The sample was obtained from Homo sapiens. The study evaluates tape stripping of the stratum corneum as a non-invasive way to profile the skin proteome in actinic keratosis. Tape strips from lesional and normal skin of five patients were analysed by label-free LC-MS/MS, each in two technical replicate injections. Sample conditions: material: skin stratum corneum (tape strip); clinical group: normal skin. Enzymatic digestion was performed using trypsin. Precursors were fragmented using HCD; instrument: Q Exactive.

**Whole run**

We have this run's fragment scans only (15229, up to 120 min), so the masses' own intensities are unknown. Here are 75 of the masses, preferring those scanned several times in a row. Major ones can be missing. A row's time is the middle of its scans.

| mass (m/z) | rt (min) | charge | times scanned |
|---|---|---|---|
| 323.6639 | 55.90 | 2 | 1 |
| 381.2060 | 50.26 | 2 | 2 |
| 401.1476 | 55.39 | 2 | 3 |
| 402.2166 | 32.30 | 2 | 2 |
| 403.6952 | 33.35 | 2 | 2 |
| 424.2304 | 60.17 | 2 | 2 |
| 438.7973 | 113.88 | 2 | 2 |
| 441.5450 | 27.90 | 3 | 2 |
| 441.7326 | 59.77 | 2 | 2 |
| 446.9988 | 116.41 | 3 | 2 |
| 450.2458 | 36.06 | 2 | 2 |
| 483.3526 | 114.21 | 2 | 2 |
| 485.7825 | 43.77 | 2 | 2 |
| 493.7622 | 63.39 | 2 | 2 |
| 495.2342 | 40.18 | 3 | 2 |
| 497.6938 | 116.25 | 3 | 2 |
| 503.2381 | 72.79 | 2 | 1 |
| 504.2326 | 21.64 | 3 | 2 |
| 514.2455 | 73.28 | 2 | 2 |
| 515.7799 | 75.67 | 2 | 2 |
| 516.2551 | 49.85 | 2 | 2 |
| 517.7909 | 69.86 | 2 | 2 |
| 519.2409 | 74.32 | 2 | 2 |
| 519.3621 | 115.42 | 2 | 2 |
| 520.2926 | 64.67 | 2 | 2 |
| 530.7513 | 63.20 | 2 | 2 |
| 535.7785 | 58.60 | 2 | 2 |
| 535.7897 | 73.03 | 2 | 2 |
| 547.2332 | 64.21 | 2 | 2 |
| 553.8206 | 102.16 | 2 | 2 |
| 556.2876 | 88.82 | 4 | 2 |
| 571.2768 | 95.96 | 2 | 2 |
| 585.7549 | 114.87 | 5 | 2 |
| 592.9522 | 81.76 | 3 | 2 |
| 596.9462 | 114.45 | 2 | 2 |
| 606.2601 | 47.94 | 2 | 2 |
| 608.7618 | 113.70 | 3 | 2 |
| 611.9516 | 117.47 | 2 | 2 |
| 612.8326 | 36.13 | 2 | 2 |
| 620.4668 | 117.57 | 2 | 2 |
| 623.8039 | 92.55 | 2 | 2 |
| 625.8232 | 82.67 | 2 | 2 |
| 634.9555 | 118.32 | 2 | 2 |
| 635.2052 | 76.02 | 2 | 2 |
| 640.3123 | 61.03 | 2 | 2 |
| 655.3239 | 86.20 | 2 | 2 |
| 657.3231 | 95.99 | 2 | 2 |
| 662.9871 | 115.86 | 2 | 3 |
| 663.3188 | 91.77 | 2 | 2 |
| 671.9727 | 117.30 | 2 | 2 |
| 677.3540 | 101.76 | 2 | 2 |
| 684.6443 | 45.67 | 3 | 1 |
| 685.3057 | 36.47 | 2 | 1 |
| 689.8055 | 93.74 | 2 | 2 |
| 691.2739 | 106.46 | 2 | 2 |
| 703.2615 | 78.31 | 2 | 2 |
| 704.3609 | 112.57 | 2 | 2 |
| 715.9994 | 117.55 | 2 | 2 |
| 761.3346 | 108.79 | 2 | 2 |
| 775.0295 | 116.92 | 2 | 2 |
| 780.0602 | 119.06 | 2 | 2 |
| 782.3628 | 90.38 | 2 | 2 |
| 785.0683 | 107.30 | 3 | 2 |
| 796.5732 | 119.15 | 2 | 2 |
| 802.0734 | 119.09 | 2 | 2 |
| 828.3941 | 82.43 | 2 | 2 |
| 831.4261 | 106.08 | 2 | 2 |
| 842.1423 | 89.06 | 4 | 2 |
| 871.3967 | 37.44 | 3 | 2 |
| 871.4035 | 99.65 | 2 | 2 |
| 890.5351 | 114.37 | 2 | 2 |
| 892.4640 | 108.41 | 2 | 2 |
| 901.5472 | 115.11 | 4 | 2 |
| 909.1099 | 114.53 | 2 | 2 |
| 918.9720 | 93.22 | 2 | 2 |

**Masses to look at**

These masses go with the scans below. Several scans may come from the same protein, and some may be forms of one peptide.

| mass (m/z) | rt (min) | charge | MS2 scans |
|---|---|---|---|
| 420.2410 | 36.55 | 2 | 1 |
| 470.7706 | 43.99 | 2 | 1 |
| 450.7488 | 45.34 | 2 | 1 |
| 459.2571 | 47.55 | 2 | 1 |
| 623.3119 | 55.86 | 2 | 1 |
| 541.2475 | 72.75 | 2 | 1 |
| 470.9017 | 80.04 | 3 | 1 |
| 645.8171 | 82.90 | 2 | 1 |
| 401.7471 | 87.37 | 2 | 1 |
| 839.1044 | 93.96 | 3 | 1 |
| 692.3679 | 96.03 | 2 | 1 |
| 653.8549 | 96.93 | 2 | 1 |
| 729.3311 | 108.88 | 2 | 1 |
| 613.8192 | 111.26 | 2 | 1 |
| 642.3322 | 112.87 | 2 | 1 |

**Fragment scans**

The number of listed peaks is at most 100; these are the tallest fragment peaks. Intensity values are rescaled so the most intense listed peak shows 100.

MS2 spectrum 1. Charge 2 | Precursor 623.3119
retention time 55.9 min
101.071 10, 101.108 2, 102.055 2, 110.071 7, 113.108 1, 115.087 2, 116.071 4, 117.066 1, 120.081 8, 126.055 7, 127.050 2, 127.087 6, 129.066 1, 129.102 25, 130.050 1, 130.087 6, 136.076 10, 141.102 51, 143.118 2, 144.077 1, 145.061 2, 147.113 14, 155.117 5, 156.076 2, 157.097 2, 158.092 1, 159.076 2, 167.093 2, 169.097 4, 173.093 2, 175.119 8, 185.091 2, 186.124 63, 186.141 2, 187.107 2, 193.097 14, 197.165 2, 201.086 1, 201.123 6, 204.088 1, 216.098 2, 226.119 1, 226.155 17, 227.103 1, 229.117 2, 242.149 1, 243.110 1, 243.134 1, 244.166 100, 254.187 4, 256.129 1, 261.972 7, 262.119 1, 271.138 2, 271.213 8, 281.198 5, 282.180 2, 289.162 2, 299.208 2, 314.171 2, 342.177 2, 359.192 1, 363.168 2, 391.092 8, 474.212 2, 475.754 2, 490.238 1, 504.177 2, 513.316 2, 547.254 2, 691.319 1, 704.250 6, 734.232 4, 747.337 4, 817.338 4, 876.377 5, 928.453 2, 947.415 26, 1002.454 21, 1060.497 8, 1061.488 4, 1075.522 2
Suggested sequence: [+57.0215]-KIAELC[+57.0215]DDPK
P(correct): 85%
Protein: Vinculin (VCL, P18206)
Fragment assignments:
- imm. K, 101.11
- imm. E, 102.06
- y1-H2O+, 129.10
- y1-NH3+, 130.09
- y1+, 147.11
- int. AE-CO, 173.09
- b1+, 186.12
- int. AE, 201.09
- y2-H2O+, 226.16
- int. EL, 243.13
- y2+, 244.17
- a2+, 271.21
- b2-H2O+, 281.20
- b2-NH3+, 282.18
- b2+, 299.21
- int. IAE, 314.17
- y3+, 359.19
- int. C[+57.0215]DD, 391.09
- int. LC[+57.0215]DD, 504.18
- y6+, 747.34
- y7+, 876.38
- y8+, 947.42
- b8+, 1002.45
- y9+, 1060.50

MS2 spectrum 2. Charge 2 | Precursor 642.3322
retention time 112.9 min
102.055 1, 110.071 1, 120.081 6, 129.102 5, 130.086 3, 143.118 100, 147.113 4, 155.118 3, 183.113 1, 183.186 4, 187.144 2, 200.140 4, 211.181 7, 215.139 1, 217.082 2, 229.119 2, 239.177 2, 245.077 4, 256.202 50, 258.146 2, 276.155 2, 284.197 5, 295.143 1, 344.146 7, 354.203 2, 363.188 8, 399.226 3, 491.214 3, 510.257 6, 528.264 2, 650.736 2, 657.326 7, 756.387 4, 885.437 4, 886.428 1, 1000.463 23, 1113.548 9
Suggested sequence: [+57.0215]-LLDEVFFSEK
P(correct): 90%
Protein: Proteasome subunit alpha type-4 (PSMA4, P25789)
Fragment assignments:
- imm. E, 102.06
- imm. F, 120.08
- y1-H2O+, 129.10
- y1-NH3+, 130.09
- a1+, 143.12
- y1+, 147.11
- int. SE, 217.08
- int. LD, 229.12
- int. DE, 245.08
- a2+, 256.20
- y2-H2O+, 258.15
- y2+, 276.16
- b2+, 284.20
- int. FF, 295.14
- int. DEV, 344.15
- y3+, 363.19
- b3+, 399.23
- int. DEVF, 491.21
- y4+, 510.26
- b4+, 528.26
- y5+, 657.33
- y6+, 756.39
- y7+, 885.44
- y8+, 1000.46
- y9+, 1113.55

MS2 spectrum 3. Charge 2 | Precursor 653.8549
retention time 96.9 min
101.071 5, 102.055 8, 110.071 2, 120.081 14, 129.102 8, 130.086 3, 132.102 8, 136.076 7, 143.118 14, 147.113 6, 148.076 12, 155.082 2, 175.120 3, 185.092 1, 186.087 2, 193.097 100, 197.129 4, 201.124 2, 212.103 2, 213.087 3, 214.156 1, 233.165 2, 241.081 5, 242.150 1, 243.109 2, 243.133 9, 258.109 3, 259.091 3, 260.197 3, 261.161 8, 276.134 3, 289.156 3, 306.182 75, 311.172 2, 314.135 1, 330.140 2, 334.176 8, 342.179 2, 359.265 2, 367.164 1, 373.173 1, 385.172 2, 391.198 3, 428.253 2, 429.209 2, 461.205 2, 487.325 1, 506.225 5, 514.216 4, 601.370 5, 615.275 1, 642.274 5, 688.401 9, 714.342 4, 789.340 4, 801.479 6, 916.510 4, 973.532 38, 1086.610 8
Suggested sequence: [+57.0215]-YLGDLSGGQVLK
P(correct): 85%
Protein: Heme oxygenase 1 (HMOX1, P09601)
Fragment assignments:
- imm. Q, 101.07
- y1-H2O+, 129.10
- y1-NH3+, 130.09
- imm. Y, 136.08
- y1+, 147.11
- int. GQ, 186.09
- a1+, 193.10
- int. LS, 201.12
- int. GGQ, 243.11
- y2+, 260.20
- a2+, 306.18
- int. SGGQ, 330.14
- b2+, 334.18
- int. GGQV, 342.18
- y3+, 359.27
- int. GDLS, 373.17
- b3+, 391.20
- y4+, 487.33
- b4+, 506.23
- y6+, 601.37
- y7+, 688.40
- y8+, 801.48
- y9+, 916.51
- y10+, 973.53
- y11+, 1086.61

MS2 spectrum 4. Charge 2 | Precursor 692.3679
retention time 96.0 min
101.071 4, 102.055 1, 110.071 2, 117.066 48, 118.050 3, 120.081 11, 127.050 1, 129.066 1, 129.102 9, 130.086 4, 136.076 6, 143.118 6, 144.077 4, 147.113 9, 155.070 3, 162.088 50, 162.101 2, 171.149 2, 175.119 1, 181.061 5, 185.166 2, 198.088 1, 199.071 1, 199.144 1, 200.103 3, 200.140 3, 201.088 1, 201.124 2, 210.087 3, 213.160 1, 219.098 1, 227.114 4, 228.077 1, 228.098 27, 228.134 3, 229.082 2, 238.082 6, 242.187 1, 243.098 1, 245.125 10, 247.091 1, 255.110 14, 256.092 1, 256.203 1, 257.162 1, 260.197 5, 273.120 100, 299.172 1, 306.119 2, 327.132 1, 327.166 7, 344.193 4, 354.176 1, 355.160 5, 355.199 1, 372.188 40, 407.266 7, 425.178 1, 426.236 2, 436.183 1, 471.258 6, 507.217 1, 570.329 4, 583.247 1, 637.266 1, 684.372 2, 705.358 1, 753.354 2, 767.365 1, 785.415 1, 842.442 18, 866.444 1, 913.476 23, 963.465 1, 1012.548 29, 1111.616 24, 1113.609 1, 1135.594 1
Suggested sequence: [+57.0215]-SQVVAGTNYFIK
P(correct): 70%
Protein: Cystatin-B (CSTB, P04080), if the peptide is right
Fragment assignments:
- imm. Q, 101.07
- a1+, 117.07
- imm. F, 120.08
- int. AG, 129.07
- y1-H2O+, 129.10
- y1-NH3+, 130.09
- imm. Y, 136.08
- y1+, 147.11
- int. VV-CO, 171.15
- int. VV, 199.14
- int. QV-CO, 200.14
- int. QV, 228.13
- y2-H2O+, 242.19
- a2+, 245.13
- b2-H2O+, 255.11
- b2-NH3+, 256.09
- y2+, 260.20
- b2+, 273.12
- a3+, 344.19
- b3-H2O+, 354.18
- b3-NH3+, 355.16
- b3+, 372.19
- y3+, 407.27
- int. GTNY, 436.18
- b4+, 471.26
- y4+, 570.33
- y5+, 684.37
- y6+, 785.42
- y7+, 842.44
- y8+, 913.48
- y9+, 1012.55
- y10+, 1111.62

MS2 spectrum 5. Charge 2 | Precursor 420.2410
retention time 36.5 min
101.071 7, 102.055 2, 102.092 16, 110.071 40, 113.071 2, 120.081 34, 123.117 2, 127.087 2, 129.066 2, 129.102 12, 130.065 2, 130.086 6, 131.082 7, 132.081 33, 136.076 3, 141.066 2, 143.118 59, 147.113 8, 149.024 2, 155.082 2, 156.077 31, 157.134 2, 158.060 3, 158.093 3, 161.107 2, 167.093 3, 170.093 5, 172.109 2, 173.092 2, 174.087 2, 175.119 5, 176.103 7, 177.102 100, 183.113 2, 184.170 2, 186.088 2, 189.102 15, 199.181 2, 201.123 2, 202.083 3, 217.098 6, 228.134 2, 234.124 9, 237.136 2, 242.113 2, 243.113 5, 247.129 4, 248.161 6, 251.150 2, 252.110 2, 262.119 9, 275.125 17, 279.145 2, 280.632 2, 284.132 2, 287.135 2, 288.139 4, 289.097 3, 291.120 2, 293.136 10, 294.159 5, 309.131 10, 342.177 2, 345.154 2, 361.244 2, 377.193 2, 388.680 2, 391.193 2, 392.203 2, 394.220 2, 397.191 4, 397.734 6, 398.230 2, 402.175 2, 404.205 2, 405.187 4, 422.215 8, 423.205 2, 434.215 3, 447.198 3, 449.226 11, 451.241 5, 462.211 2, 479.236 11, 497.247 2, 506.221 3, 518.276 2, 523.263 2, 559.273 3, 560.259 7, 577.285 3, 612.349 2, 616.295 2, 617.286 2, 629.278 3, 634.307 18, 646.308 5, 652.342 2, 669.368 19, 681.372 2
Suggested sequence: [+57.0215]-IGNHITK
P(correct): 70%
Protein: Insulin-degrading enzyme (IDE, P14735), if the peptide is right
Fragment assignments:
- imm. H, 110.07
- y1-H2O+, 129.10
- y1-NH3+, 130.09
- a1+, 143.12
- y1+, 147.11
- b2+, 228.13
- y2+, 248.16
- int. GNH, 309.13
- b3+, 342.18
- y3+, 361.24
- int. GNHI, 422.22
- a4+, 451.24
- b4-NH3+, 462.21
- b4+, 479.24
- y5+, 612.35
- y6-NH3+, 652.34
- y6+, 669.37

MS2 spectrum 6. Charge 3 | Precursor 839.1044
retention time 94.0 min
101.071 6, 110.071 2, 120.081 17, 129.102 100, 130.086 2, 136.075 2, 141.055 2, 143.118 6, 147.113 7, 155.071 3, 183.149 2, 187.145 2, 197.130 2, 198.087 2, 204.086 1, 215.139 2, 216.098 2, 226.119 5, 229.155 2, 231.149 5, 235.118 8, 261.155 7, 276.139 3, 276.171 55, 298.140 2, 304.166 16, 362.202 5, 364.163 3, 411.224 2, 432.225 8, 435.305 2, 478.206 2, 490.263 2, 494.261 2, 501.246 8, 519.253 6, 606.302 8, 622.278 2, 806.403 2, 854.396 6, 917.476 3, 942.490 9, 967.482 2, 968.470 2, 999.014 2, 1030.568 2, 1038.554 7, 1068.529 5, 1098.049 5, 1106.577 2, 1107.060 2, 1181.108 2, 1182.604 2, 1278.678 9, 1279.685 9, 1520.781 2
Suggested sequence: [+57.0215]-VFQSLPHENKPLTLSNYQTNK
P(correct): 70%
Protein: Cystatin-B (CSTB, P04080), if the peptide is right
Fragment assignments:
- imm. Q, 101.07
- imm. H, 110.07
- imm. F, 120.08
- a1+, 129.10
- y1-NH3+, 130.09
- imm. Y, 136.08
- y1+, 147.11
- int. LT-CO, 187.15
- int. LT-H2O, 197.13
- int. QS-H2O, 198.09
- int. LT, 215.14
- int. QS, 216.10
- int. PH, 235.12
- y2+, 261.16
- a2+, 276.17
- b2+, 304.17
- y3+, 362.20
- int. PHE, 364.16
- b3+, 432.23
- int. PHEN, 478.21
- y4+, 490.26
- b4-H2O+, 501.25
- b4+, 519.25
- int. PHENK, 606.30
- y7+, 854.40
- y16++, 942.49
- y8+, 967.48
- y17++, 999.01
- y9+, 1068.53
- y19-NH3++, 1098.05
- y19++, 1106.58
- y11+, 1278.68
- y11+ M+1, 1279.69
- y13+, 1520.78

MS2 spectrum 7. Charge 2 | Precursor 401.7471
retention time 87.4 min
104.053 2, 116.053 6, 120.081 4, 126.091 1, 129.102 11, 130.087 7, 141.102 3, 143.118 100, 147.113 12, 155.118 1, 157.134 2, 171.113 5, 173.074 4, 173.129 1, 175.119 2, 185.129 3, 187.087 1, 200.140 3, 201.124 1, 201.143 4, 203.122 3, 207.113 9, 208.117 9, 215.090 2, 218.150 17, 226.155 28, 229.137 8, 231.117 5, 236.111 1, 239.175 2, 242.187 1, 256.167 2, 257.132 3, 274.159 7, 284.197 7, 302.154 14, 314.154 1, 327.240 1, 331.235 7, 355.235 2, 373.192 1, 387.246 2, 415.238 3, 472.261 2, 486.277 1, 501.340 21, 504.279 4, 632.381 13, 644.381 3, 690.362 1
Suggested sequence: [+57.0215]-LMVALAK
P(correct): 85%
Protein: Annexin A2 (ANXA2, P07355) (or a close relative)
Fragment assignments:
- imm. M, 104.05
- y1-H2O+, 129.10
- y1-NH3+, 130.09
- a1+, 143.12
- y1+, 147.11
- int. AL-CO, 157.13
- b1+, 171.11
- int. AL, 185.13
- y2-H2O+, 200.14
- y2-NH3+, 201.12
- int. MV-CO, 203.12
- y2+, 218.15
- int. MV, 231.12
- int. ALA, 256.17
- a2+, 274.16
- int. VAL, 284.20
- b2+, 302.15
- y3+, 331.24
- int. VALA, 355.24
- int. MVAL, 415.24
- b4+, 472.26
- y5+, 501.34
- y6+, 632.38

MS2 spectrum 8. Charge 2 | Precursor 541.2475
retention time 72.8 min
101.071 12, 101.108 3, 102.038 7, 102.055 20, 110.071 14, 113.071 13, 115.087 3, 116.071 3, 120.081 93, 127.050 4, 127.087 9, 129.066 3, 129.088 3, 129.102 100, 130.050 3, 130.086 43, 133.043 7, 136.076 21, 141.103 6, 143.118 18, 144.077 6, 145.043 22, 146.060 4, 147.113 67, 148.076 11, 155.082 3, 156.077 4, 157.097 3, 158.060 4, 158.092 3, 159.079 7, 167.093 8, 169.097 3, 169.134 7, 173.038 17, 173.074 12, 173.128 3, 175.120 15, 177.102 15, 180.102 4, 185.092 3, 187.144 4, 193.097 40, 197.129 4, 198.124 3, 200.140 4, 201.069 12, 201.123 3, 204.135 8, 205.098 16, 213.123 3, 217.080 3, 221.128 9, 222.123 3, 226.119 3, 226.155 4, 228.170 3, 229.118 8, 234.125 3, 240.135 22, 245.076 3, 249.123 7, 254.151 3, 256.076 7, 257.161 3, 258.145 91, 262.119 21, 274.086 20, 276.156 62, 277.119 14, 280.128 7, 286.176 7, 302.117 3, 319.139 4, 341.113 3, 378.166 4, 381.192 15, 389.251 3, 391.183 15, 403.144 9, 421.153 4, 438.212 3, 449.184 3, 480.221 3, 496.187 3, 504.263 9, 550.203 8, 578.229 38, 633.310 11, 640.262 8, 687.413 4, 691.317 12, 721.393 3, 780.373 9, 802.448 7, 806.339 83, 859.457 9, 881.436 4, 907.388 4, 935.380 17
Suggested sequence: M[+15.9949]AT[-18.0106]FEIDEK
P(correct): 30%
Protein: Insulin-degrading enzyme (IDE, P14735), if the peptide is right
Fragment assignments:
- imm. K, 101.11
- imm. E, 102.06
- imm. F, 120.08
- y1-H2O+, 129.10
- y1-NH3+, 130.09
- y1+, 147.11
- b2-CH4SO+, 155.08
- b2-H2O+, 201.07
- int. ID-CO, 201.12
- int. DE-CO, 217.08
- int. ID, 229.12
- int. DE, 245.08
- int. FE-CO, 249.12
- y2-H2O+, 258.15
- y2+, 276.16
- int. FE, 277.12
- b3+, 302.12
- y3+, 391.18
- b4+, 449.18
- y4+, 504.26
- b5+, 578.23
- y5+, 633.31
- b6+, 691.32
- y6+, 780.37
- b7+, 806.34
- a8+, 907.39
- b8+, 935.38

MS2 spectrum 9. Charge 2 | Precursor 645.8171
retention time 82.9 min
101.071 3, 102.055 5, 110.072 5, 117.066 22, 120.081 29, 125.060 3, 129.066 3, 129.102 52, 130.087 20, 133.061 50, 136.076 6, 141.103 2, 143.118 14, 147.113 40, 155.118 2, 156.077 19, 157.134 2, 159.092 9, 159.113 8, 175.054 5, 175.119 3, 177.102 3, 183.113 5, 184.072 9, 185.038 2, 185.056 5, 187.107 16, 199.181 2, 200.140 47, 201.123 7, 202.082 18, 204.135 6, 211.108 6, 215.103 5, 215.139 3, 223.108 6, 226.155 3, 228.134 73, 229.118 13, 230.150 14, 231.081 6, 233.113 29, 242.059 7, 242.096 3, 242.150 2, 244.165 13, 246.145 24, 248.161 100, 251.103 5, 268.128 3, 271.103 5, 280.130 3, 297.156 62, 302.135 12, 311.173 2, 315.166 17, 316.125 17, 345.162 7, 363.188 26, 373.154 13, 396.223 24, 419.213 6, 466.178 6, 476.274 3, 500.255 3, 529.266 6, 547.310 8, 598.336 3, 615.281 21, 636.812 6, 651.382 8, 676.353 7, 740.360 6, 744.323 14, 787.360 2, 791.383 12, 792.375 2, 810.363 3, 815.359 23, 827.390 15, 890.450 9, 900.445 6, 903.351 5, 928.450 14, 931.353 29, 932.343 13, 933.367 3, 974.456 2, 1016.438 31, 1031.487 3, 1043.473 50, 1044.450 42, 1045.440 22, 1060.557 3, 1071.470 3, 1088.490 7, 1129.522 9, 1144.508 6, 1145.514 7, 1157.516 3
Suggested sequence: M[+15.9949]T[-18.0106]GLVDEAIDTK
P(correct): 90%
Protein: Vinculin (VCL, P18206)
Fragment assignments:
- imm. E, 102.06
- y1-H2O+, 129.10
- y1-NH3+, 130.09
- y1+, 147.11
- y2-H2O+, 230.15
- b2+, 231.08
- y2+, 248.16
- y3+, 363.19
- y4+, 476.27
- b5+, 500.26
- y5+, 547.31
- b6+, 615.28
- prec-H2O++, 636.81
- y6+, 676.35
- b7+, 744.32
- y7+, 791.38
- b8+, 815.36
- y8+, 890.45
- a9+, 900.45
- b9+, 928.45
- b10+, 1043.47
- y10+, 1060.56

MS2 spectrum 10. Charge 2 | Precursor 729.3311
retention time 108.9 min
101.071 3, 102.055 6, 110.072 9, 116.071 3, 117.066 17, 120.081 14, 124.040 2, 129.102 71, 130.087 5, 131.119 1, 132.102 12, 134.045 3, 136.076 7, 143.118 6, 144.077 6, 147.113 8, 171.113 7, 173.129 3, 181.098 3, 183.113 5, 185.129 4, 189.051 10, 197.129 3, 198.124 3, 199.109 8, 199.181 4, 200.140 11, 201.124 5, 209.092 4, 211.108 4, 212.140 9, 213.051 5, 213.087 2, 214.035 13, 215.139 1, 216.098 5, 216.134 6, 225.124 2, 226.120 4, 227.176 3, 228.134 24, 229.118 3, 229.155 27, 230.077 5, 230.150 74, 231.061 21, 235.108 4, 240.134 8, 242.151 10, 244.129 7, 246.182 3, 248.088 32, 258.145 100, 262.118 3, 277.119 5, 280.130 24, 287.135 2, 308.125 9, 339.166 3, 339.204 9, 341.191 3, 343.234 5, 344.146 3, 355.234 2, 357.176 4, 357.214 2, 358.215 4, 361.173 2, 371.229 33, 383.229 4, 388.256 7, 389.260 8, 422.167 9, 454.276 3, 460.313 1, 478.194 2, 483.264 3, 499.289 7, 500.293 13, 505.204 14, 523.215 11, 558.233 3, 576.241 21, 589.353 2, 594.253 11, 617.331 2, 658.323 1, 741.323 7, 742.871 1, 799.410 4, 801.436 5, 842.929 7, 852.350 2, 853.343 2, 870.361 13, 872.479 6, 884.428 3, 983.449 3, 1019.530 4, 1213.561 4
Suggested sequence: [+57.0215]-SYNTAFELNIND
P(correct): 75%
Protein: Interleukin-36 gamma (IL36G, Q9NZH8), if the peptide is right
Fragment assignments:
- imm. E, 102.06
- a1+, 117.07
- imm. F, 120.08
- y1+, 134.05
- imm. Y, 136.08
- y2-H2O+, 230.08
- y2-NH3+, 231.06
- y2+, 248.09
- a2+, 280.13
- int. NTA, 287.14
- b2+, 308.13
- int. ELN-H2O, 339.17
- y3-NH3+, 344.15
- int. ELN, 357.18
- y3+, 361.17
- b3+, 422.17
- b4-H2O+, 505.20
- b4+, 523.22
- b5-H2O+, 576.24
- b5+, 594.25
- b6+, 741.32
- b7-H2O+, 852.35
- b7-NH3+, 853.34
- b7+, 870.36
- b8+, 983.45

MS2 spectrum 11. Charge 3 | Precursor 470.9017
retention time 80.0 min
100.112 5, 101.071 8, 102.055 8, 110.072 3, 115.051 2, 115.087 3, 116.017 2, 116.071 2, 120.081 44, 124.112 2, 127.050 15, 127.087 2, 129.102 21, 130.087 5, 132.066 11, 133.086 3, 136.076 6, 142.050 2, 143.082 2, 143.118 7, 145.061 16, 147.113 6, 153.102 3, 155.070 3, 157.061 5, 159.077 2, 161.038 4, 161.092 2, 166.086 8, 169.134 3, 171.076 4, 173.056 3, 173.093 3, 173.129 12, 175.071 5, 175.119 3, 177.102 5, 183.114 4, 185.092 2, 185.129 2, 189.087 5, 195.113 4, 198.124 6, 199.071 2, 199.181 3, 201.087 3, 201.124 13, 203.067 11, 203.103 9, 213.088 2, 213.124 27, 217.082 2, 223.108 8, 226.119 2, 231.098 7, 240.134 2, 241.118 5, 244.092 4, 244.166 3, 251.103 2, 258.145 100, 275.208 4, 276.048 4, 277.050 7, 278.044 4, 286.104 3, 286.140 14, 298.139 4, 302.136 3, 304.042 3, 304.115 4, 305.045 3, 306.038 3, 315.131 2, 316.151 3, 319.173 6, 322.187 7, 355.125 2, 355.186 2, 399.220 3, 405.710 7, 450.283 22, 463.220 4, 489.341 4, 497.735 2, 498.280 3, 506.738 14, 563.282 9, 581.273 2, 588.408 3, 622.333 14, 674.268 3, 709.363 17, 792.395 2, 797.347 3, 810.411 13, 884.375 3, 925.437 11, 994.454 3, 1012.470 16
Suggested sequence: [+57.0215]-DIISDTSGDFRK
P(correct): 85%
Protein: Annexin A2 (ANXA2, P07355) (or a close relative)
Fragment assignments:
- imm. F, 120.08
- y1-H2O+, 129.10
- y1-NH3+, 130.09
- a1+, 145.06
- y1+, 147.11
- int. TS-CO, 161.09
- int. TS-H2O, 171.08
- b1+, 173.06
- int. IS-CO, 173.13
- int. SD-CO, 175.07
- int. IS-H2O, 183.11
- int. TS, 189.09
- int. DT-H2O, 199.07
- int. IS, 201.12
- int. SD, 203.07
- int. DT, 217.08
- a2+, 258.15
- int. SDT-H2O, 286.10
- b2+, 286.14
- int. ISD-H2O, 298.14
- int. SDT, 304.12
- int. ISD, 316.15
- y6++, 355.19
- b3+, 399.22
- y7++, 405.71
- y3+, 450.28
- y8++, 463.22
- y9-H2O++, 497.74
- y9++, 506.74
- y10++, 563.28
- y5+, 622.33
- y6+, 709.36
- y7-H2O+, 792.40
- y7+, 810.41
- y8+, 925.44
- y9-H2O+, 994.45
- y9+, 1012.47

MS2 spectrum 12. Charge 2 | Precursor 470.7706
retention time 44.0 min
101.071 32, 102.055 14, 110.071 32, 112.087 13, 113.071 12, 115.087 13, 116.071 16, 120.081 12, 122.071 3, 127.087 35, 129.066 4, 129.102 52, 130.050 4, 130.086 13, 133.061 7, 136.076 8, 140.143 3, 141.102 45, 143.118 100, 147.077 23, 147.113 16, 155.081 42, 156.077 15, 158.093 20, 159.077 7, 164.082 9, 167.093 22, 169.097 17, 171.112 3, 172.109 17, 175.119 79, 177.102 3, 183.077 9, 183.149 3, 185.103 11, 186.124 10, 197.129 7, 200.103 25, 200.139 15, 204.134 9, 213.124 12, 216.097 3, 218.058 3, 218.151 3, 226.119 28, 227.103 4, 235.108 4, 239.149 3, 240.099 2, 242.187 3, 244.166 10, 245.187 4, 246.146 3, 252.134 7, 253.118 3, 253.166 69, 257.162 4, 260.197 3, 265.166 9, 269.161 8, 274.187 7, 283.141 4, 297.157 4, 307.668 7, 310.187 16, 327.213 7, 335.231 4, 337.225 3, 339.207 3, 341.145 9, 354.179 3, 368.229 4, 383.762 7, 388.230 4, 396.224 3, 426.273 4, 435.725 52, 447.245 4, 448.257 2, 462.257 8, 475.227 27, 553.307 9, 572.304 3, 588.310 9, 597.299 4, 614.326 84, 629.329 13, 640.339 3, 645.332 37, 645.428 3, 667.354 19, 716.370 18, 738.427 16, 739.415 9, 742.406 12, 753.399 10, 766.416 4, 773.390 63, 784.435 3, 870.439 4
Suggested sequence: [+57.0215]-LRPENVR
P(correct): 85%
Protein: Insulin-degrading enzyme (IDE, P14735)
Fragment assignments:
- imm. E, 102.06
- imm. R-NH3, 112.09
- a1+, 143.12
- y1-NH3+, 158.09
- b1+, 171.11
- y1+, 175.12
- y2-NH3+, 257.16
- y2+, 274.19
- y5++, 307.67
- b2-NH3+, 310.19
- b2+, 327.21
- int. PEN, 341.15
- y3+, 388.23
- prec-NH3++, 462.26
- b4+, 553.31
- y5-NH3+, 597.30
- y5+, 614.33
- b5+, 667.35
- a6+, 738.43
- y6-NH3+, 753.40
- b6+, 766.42

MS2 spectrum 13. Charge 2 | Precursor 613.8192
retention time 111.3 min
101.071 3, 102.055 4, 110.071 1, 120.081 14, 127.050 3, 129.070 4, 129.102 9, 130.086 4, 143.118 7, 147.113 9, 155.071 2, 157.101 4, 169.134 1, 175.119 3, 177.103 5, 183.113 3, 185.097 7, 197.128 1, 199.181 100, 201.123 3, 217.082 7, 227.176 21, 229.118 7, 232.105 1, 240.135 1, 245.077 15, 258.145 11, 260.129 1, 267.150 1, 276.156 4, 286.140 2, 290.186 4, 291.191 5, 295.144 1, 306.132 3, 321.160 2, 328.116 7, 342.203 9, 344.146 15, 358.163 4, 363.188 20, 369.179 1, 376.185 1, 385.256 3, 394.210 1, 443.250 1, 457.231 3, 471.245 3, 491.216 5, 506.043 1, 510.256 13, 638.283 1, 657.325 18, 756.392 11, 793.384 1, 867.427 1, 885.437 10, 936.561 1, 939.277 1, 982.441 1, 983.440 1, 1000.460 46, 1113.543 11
Relative to scan 2, this peptide measures about 57.03 Da lighter. The peaks in common include that scan's y2+, y3+, y4+, y5+, y6+, y7+, y8+ and y9+. Shifted by that mass: that scan's b2+ to 227.18, b3+ to 342.20, b4+ to 471.25.
Suggested sequence: LLDEVFFSEK
P(correct): 99%
Protein: Proteasome subunit alpha type-4 (PSMA4, P25789)
Fragment assignments:
- imm. E, 102.06
- imm. F, 120.08
- y1-H2O+, 129.10
- y1-NH3+, 130.09
- y1+, 147.11
- a2+, 199.18
- int. LD-CO, 201.12
- int. SE, 217.08
- b2+, 227.18
- int. LD, 229.12
- int. DE, 245.08
- y2-H2O+, 258.15
- int. FF-CO, 267.15
- y2+, 276.16
- int. FF, 295.14
- b3+, 342.20
- int. DEV, 344.15
- int. LDE, 358.16
- y3+, 363.19
- int. EVF, 376.19
- int. VFF, 394.21
- a4+, 443.25
- int. LDEV, 457.23
- b4+, 471.25
- int. DEVF, 491.22
- y4+, 510.26
- y5+, 657.33
- y6+, 756.39
- y7-H2O+, 867.43
- y7+, 885.44
- y8-NH3+, 983.44
- y8+, 1000.46
- y9+, 1113.54

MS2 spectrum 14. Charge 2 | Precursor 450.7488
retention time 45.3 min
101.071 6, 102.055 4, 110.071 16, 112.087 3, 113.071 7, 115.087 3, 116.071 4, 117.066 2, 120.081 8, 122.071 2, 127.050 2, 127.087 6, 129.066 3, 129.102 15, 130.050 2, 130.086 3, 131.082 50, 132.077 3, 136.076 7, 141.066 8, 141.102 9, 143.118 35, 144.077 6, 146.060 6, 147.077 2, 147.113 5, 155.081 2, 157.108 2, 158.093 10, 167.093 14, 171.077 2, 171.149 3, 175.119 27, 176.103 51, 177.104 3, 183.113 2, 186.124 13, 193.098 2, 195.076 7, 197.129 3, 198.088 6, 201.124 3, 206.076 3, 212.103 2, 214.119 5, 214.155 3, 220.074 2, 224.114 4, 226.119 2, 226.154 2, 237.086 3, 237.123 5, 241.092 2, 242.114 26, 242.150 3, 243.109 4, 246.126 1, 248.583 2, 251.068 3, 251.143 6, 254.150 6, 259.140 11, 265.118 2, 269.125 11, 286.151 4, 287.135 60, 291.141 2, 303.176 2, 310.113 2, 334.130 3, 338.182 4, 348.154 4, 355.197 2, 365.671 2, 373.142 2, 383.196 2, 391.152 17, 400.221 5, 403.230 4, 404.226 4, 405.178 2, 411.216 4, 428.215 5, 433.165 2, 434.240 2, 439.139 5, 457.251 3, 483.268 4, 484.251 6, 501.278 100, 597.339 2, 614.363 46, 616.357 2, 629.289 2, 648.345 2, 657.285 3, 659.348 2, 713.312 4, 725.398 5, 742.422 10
Suggested sequence: [+57.0215]-TQIPTQR
P(correct): 85%
Protein: Proteasome subunit alpha type-1 (PSMA1, P25786)
Fragment assignments:
- imm. Q, 101.07
- imm. R-NH3, 112.09
- a1+, 131.08
- y1-H2O+, 157.11
- y1-NH3+, 158.09
- y1+, 175.12
- int. QI-CO, 214.16
- int. QI, 242.15
- y4++, 251.14
- a2+, 259.14
- b2-H2O+, 269.13
- y2-NH3+, 286.15
- b2+, 287.14
- y2+, 303.18
- b3-NH3+, 383.20
- b3+, 400.22
- y3+, 404.23
- y4-H2O+, 483.27
- y4-NH3+, 484.25
- y4+, 501.28
- y5-NH3+, 597.34
- y5+, 614.36
- y6-NH3+, 725.40
- y6+, 742.42

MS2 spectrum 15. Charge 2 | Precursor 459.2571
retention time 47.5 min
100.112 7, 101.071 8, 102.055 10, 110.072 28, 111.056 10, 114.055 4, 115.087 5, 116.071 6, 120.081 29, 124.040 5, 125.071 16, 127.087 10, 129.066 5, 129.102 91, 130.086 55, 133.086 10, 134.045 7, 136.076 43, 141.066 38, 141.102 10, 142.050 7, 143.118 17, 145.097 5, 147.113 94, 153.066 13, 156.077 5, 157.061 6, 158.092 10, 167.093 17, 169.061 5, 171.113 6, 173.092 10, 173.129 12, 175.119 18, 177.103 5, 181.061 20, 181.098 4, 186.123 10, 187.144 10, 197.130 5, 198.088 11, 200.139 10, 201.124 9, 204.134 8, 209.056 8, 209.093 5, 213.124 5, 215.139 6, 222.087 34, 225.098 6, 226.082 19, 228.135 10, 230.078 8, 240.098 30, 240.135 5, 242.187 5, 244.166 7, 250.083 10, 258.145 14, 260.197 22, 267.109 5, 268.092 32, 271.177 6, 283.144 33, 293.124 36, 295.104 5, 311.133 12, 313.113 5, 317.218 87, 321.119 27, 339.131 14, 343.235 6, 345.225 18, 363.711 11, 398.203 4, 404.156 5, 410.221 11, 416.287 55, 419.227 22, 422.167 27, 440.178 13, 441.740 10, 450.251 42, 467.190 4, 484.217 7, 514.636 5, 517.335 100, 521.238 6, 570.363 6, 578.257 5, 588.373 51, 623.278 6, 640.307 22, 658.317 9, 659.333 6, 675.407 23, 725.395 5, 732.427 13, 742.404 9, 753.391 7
Suggested sequence: [+57.0215]-QGSATVGLK
P(correct): 75%
Protein: Proteasome subunit alpha type-1 (PSMA1, P25786), if the peptide is right
Fragment assignments:
- imm. Q, 101.07
- y1-H2O+, 129.10
- y1-NH3+, 130.09
- y1+, 147.11
- a1+, 158.09
- b2-H2O+, 225.10
- b2-NH3+, 226.08
- int. TVG-H2O, 240.14
- y2-H2O+, 242.19
- int. TVG, 258.15
- y2+, 260.20
- b3-NH3+, 313.11
- y3+, 317.22
- y4+, 416.29
- prec-H2O++, 450.25
- b5-H2O+, 484.22
- y5+, 517.34
- y6-H2O+, 570.36
- y6+, 588.37
- b7-H2O+, 640.31
- b7+, 658.32
- y7+, 675.41
- y8+, 732.43
- b8-H2O+, 753.39

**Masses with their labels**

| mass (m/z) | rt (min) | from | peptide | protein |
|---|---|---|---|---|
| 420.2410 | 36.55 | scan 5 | [+57.0215]-IGNHITK (uncertain) | IDE, if the peptide is right |
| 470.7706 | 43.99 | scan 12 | [+57.0215]-LRPENVR | IDE |
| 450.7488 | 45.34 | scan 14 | [+57.0215]-TQIPTQR | PSMA1 |
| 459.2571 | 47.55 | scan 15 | [+57.0215]-QGSATVGLK (uncertain) | PSMA1, if the peptide is right |
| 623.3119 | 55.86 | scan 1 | [+57.0215]-KIAELC[+57.0215]DDPK | VCL |
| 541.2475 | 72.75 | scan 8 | M[+15.9949]AT[-18.0106]FEIDEK (only a guess) | IDE, if the peptide is right |
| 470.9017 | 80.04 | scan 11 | [+57.0215]-DIISDTSGDFRK | ANXA2 (or a close relative) |
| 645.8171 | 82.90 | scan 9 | M[+15.9949]T[-18.0106]GLVDEAIDTK | VCL |
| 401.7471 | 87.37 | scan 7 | [+57.0215]-LMVALAK | ANXA2 (or a close relative) |
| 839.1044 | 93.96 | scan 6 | [+57.0215]-VFQSLPHENKPLTLSNYQTNK (uncertain) | CSTB, if the peptide is right |
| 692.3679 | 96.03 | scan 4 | [+57.0215]-SQVVAGTNYFIK (uncertain) | CSTB, if the peptide is right |
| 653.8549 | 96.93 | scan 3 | [+57.0215]-YLGDLSGGQVLK | HMOX1 |
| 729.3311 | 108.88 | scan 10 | [+57.0215]-SYNTAFELNIND (uncertain) | IL36G, if the peptide is right |
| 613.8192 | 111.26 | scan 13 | LLDEVFFSEK | PSMA4 |
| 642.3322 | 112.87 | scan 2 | [+57.0215]-LLDEVFFSEK | PSMA4 |

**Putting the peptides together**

- Scans 1 and 9: 2 peptides of Vinculin (VCL, P18206). These scans cover residues 417-426 and 709-720 of its 1134 residues.
- Scans 7 and 11: 2 peptides of Annexin A2 (ANXA2, P07355). These scans cover residues 158-176 of its 339 residues. Each could also come from a close relative.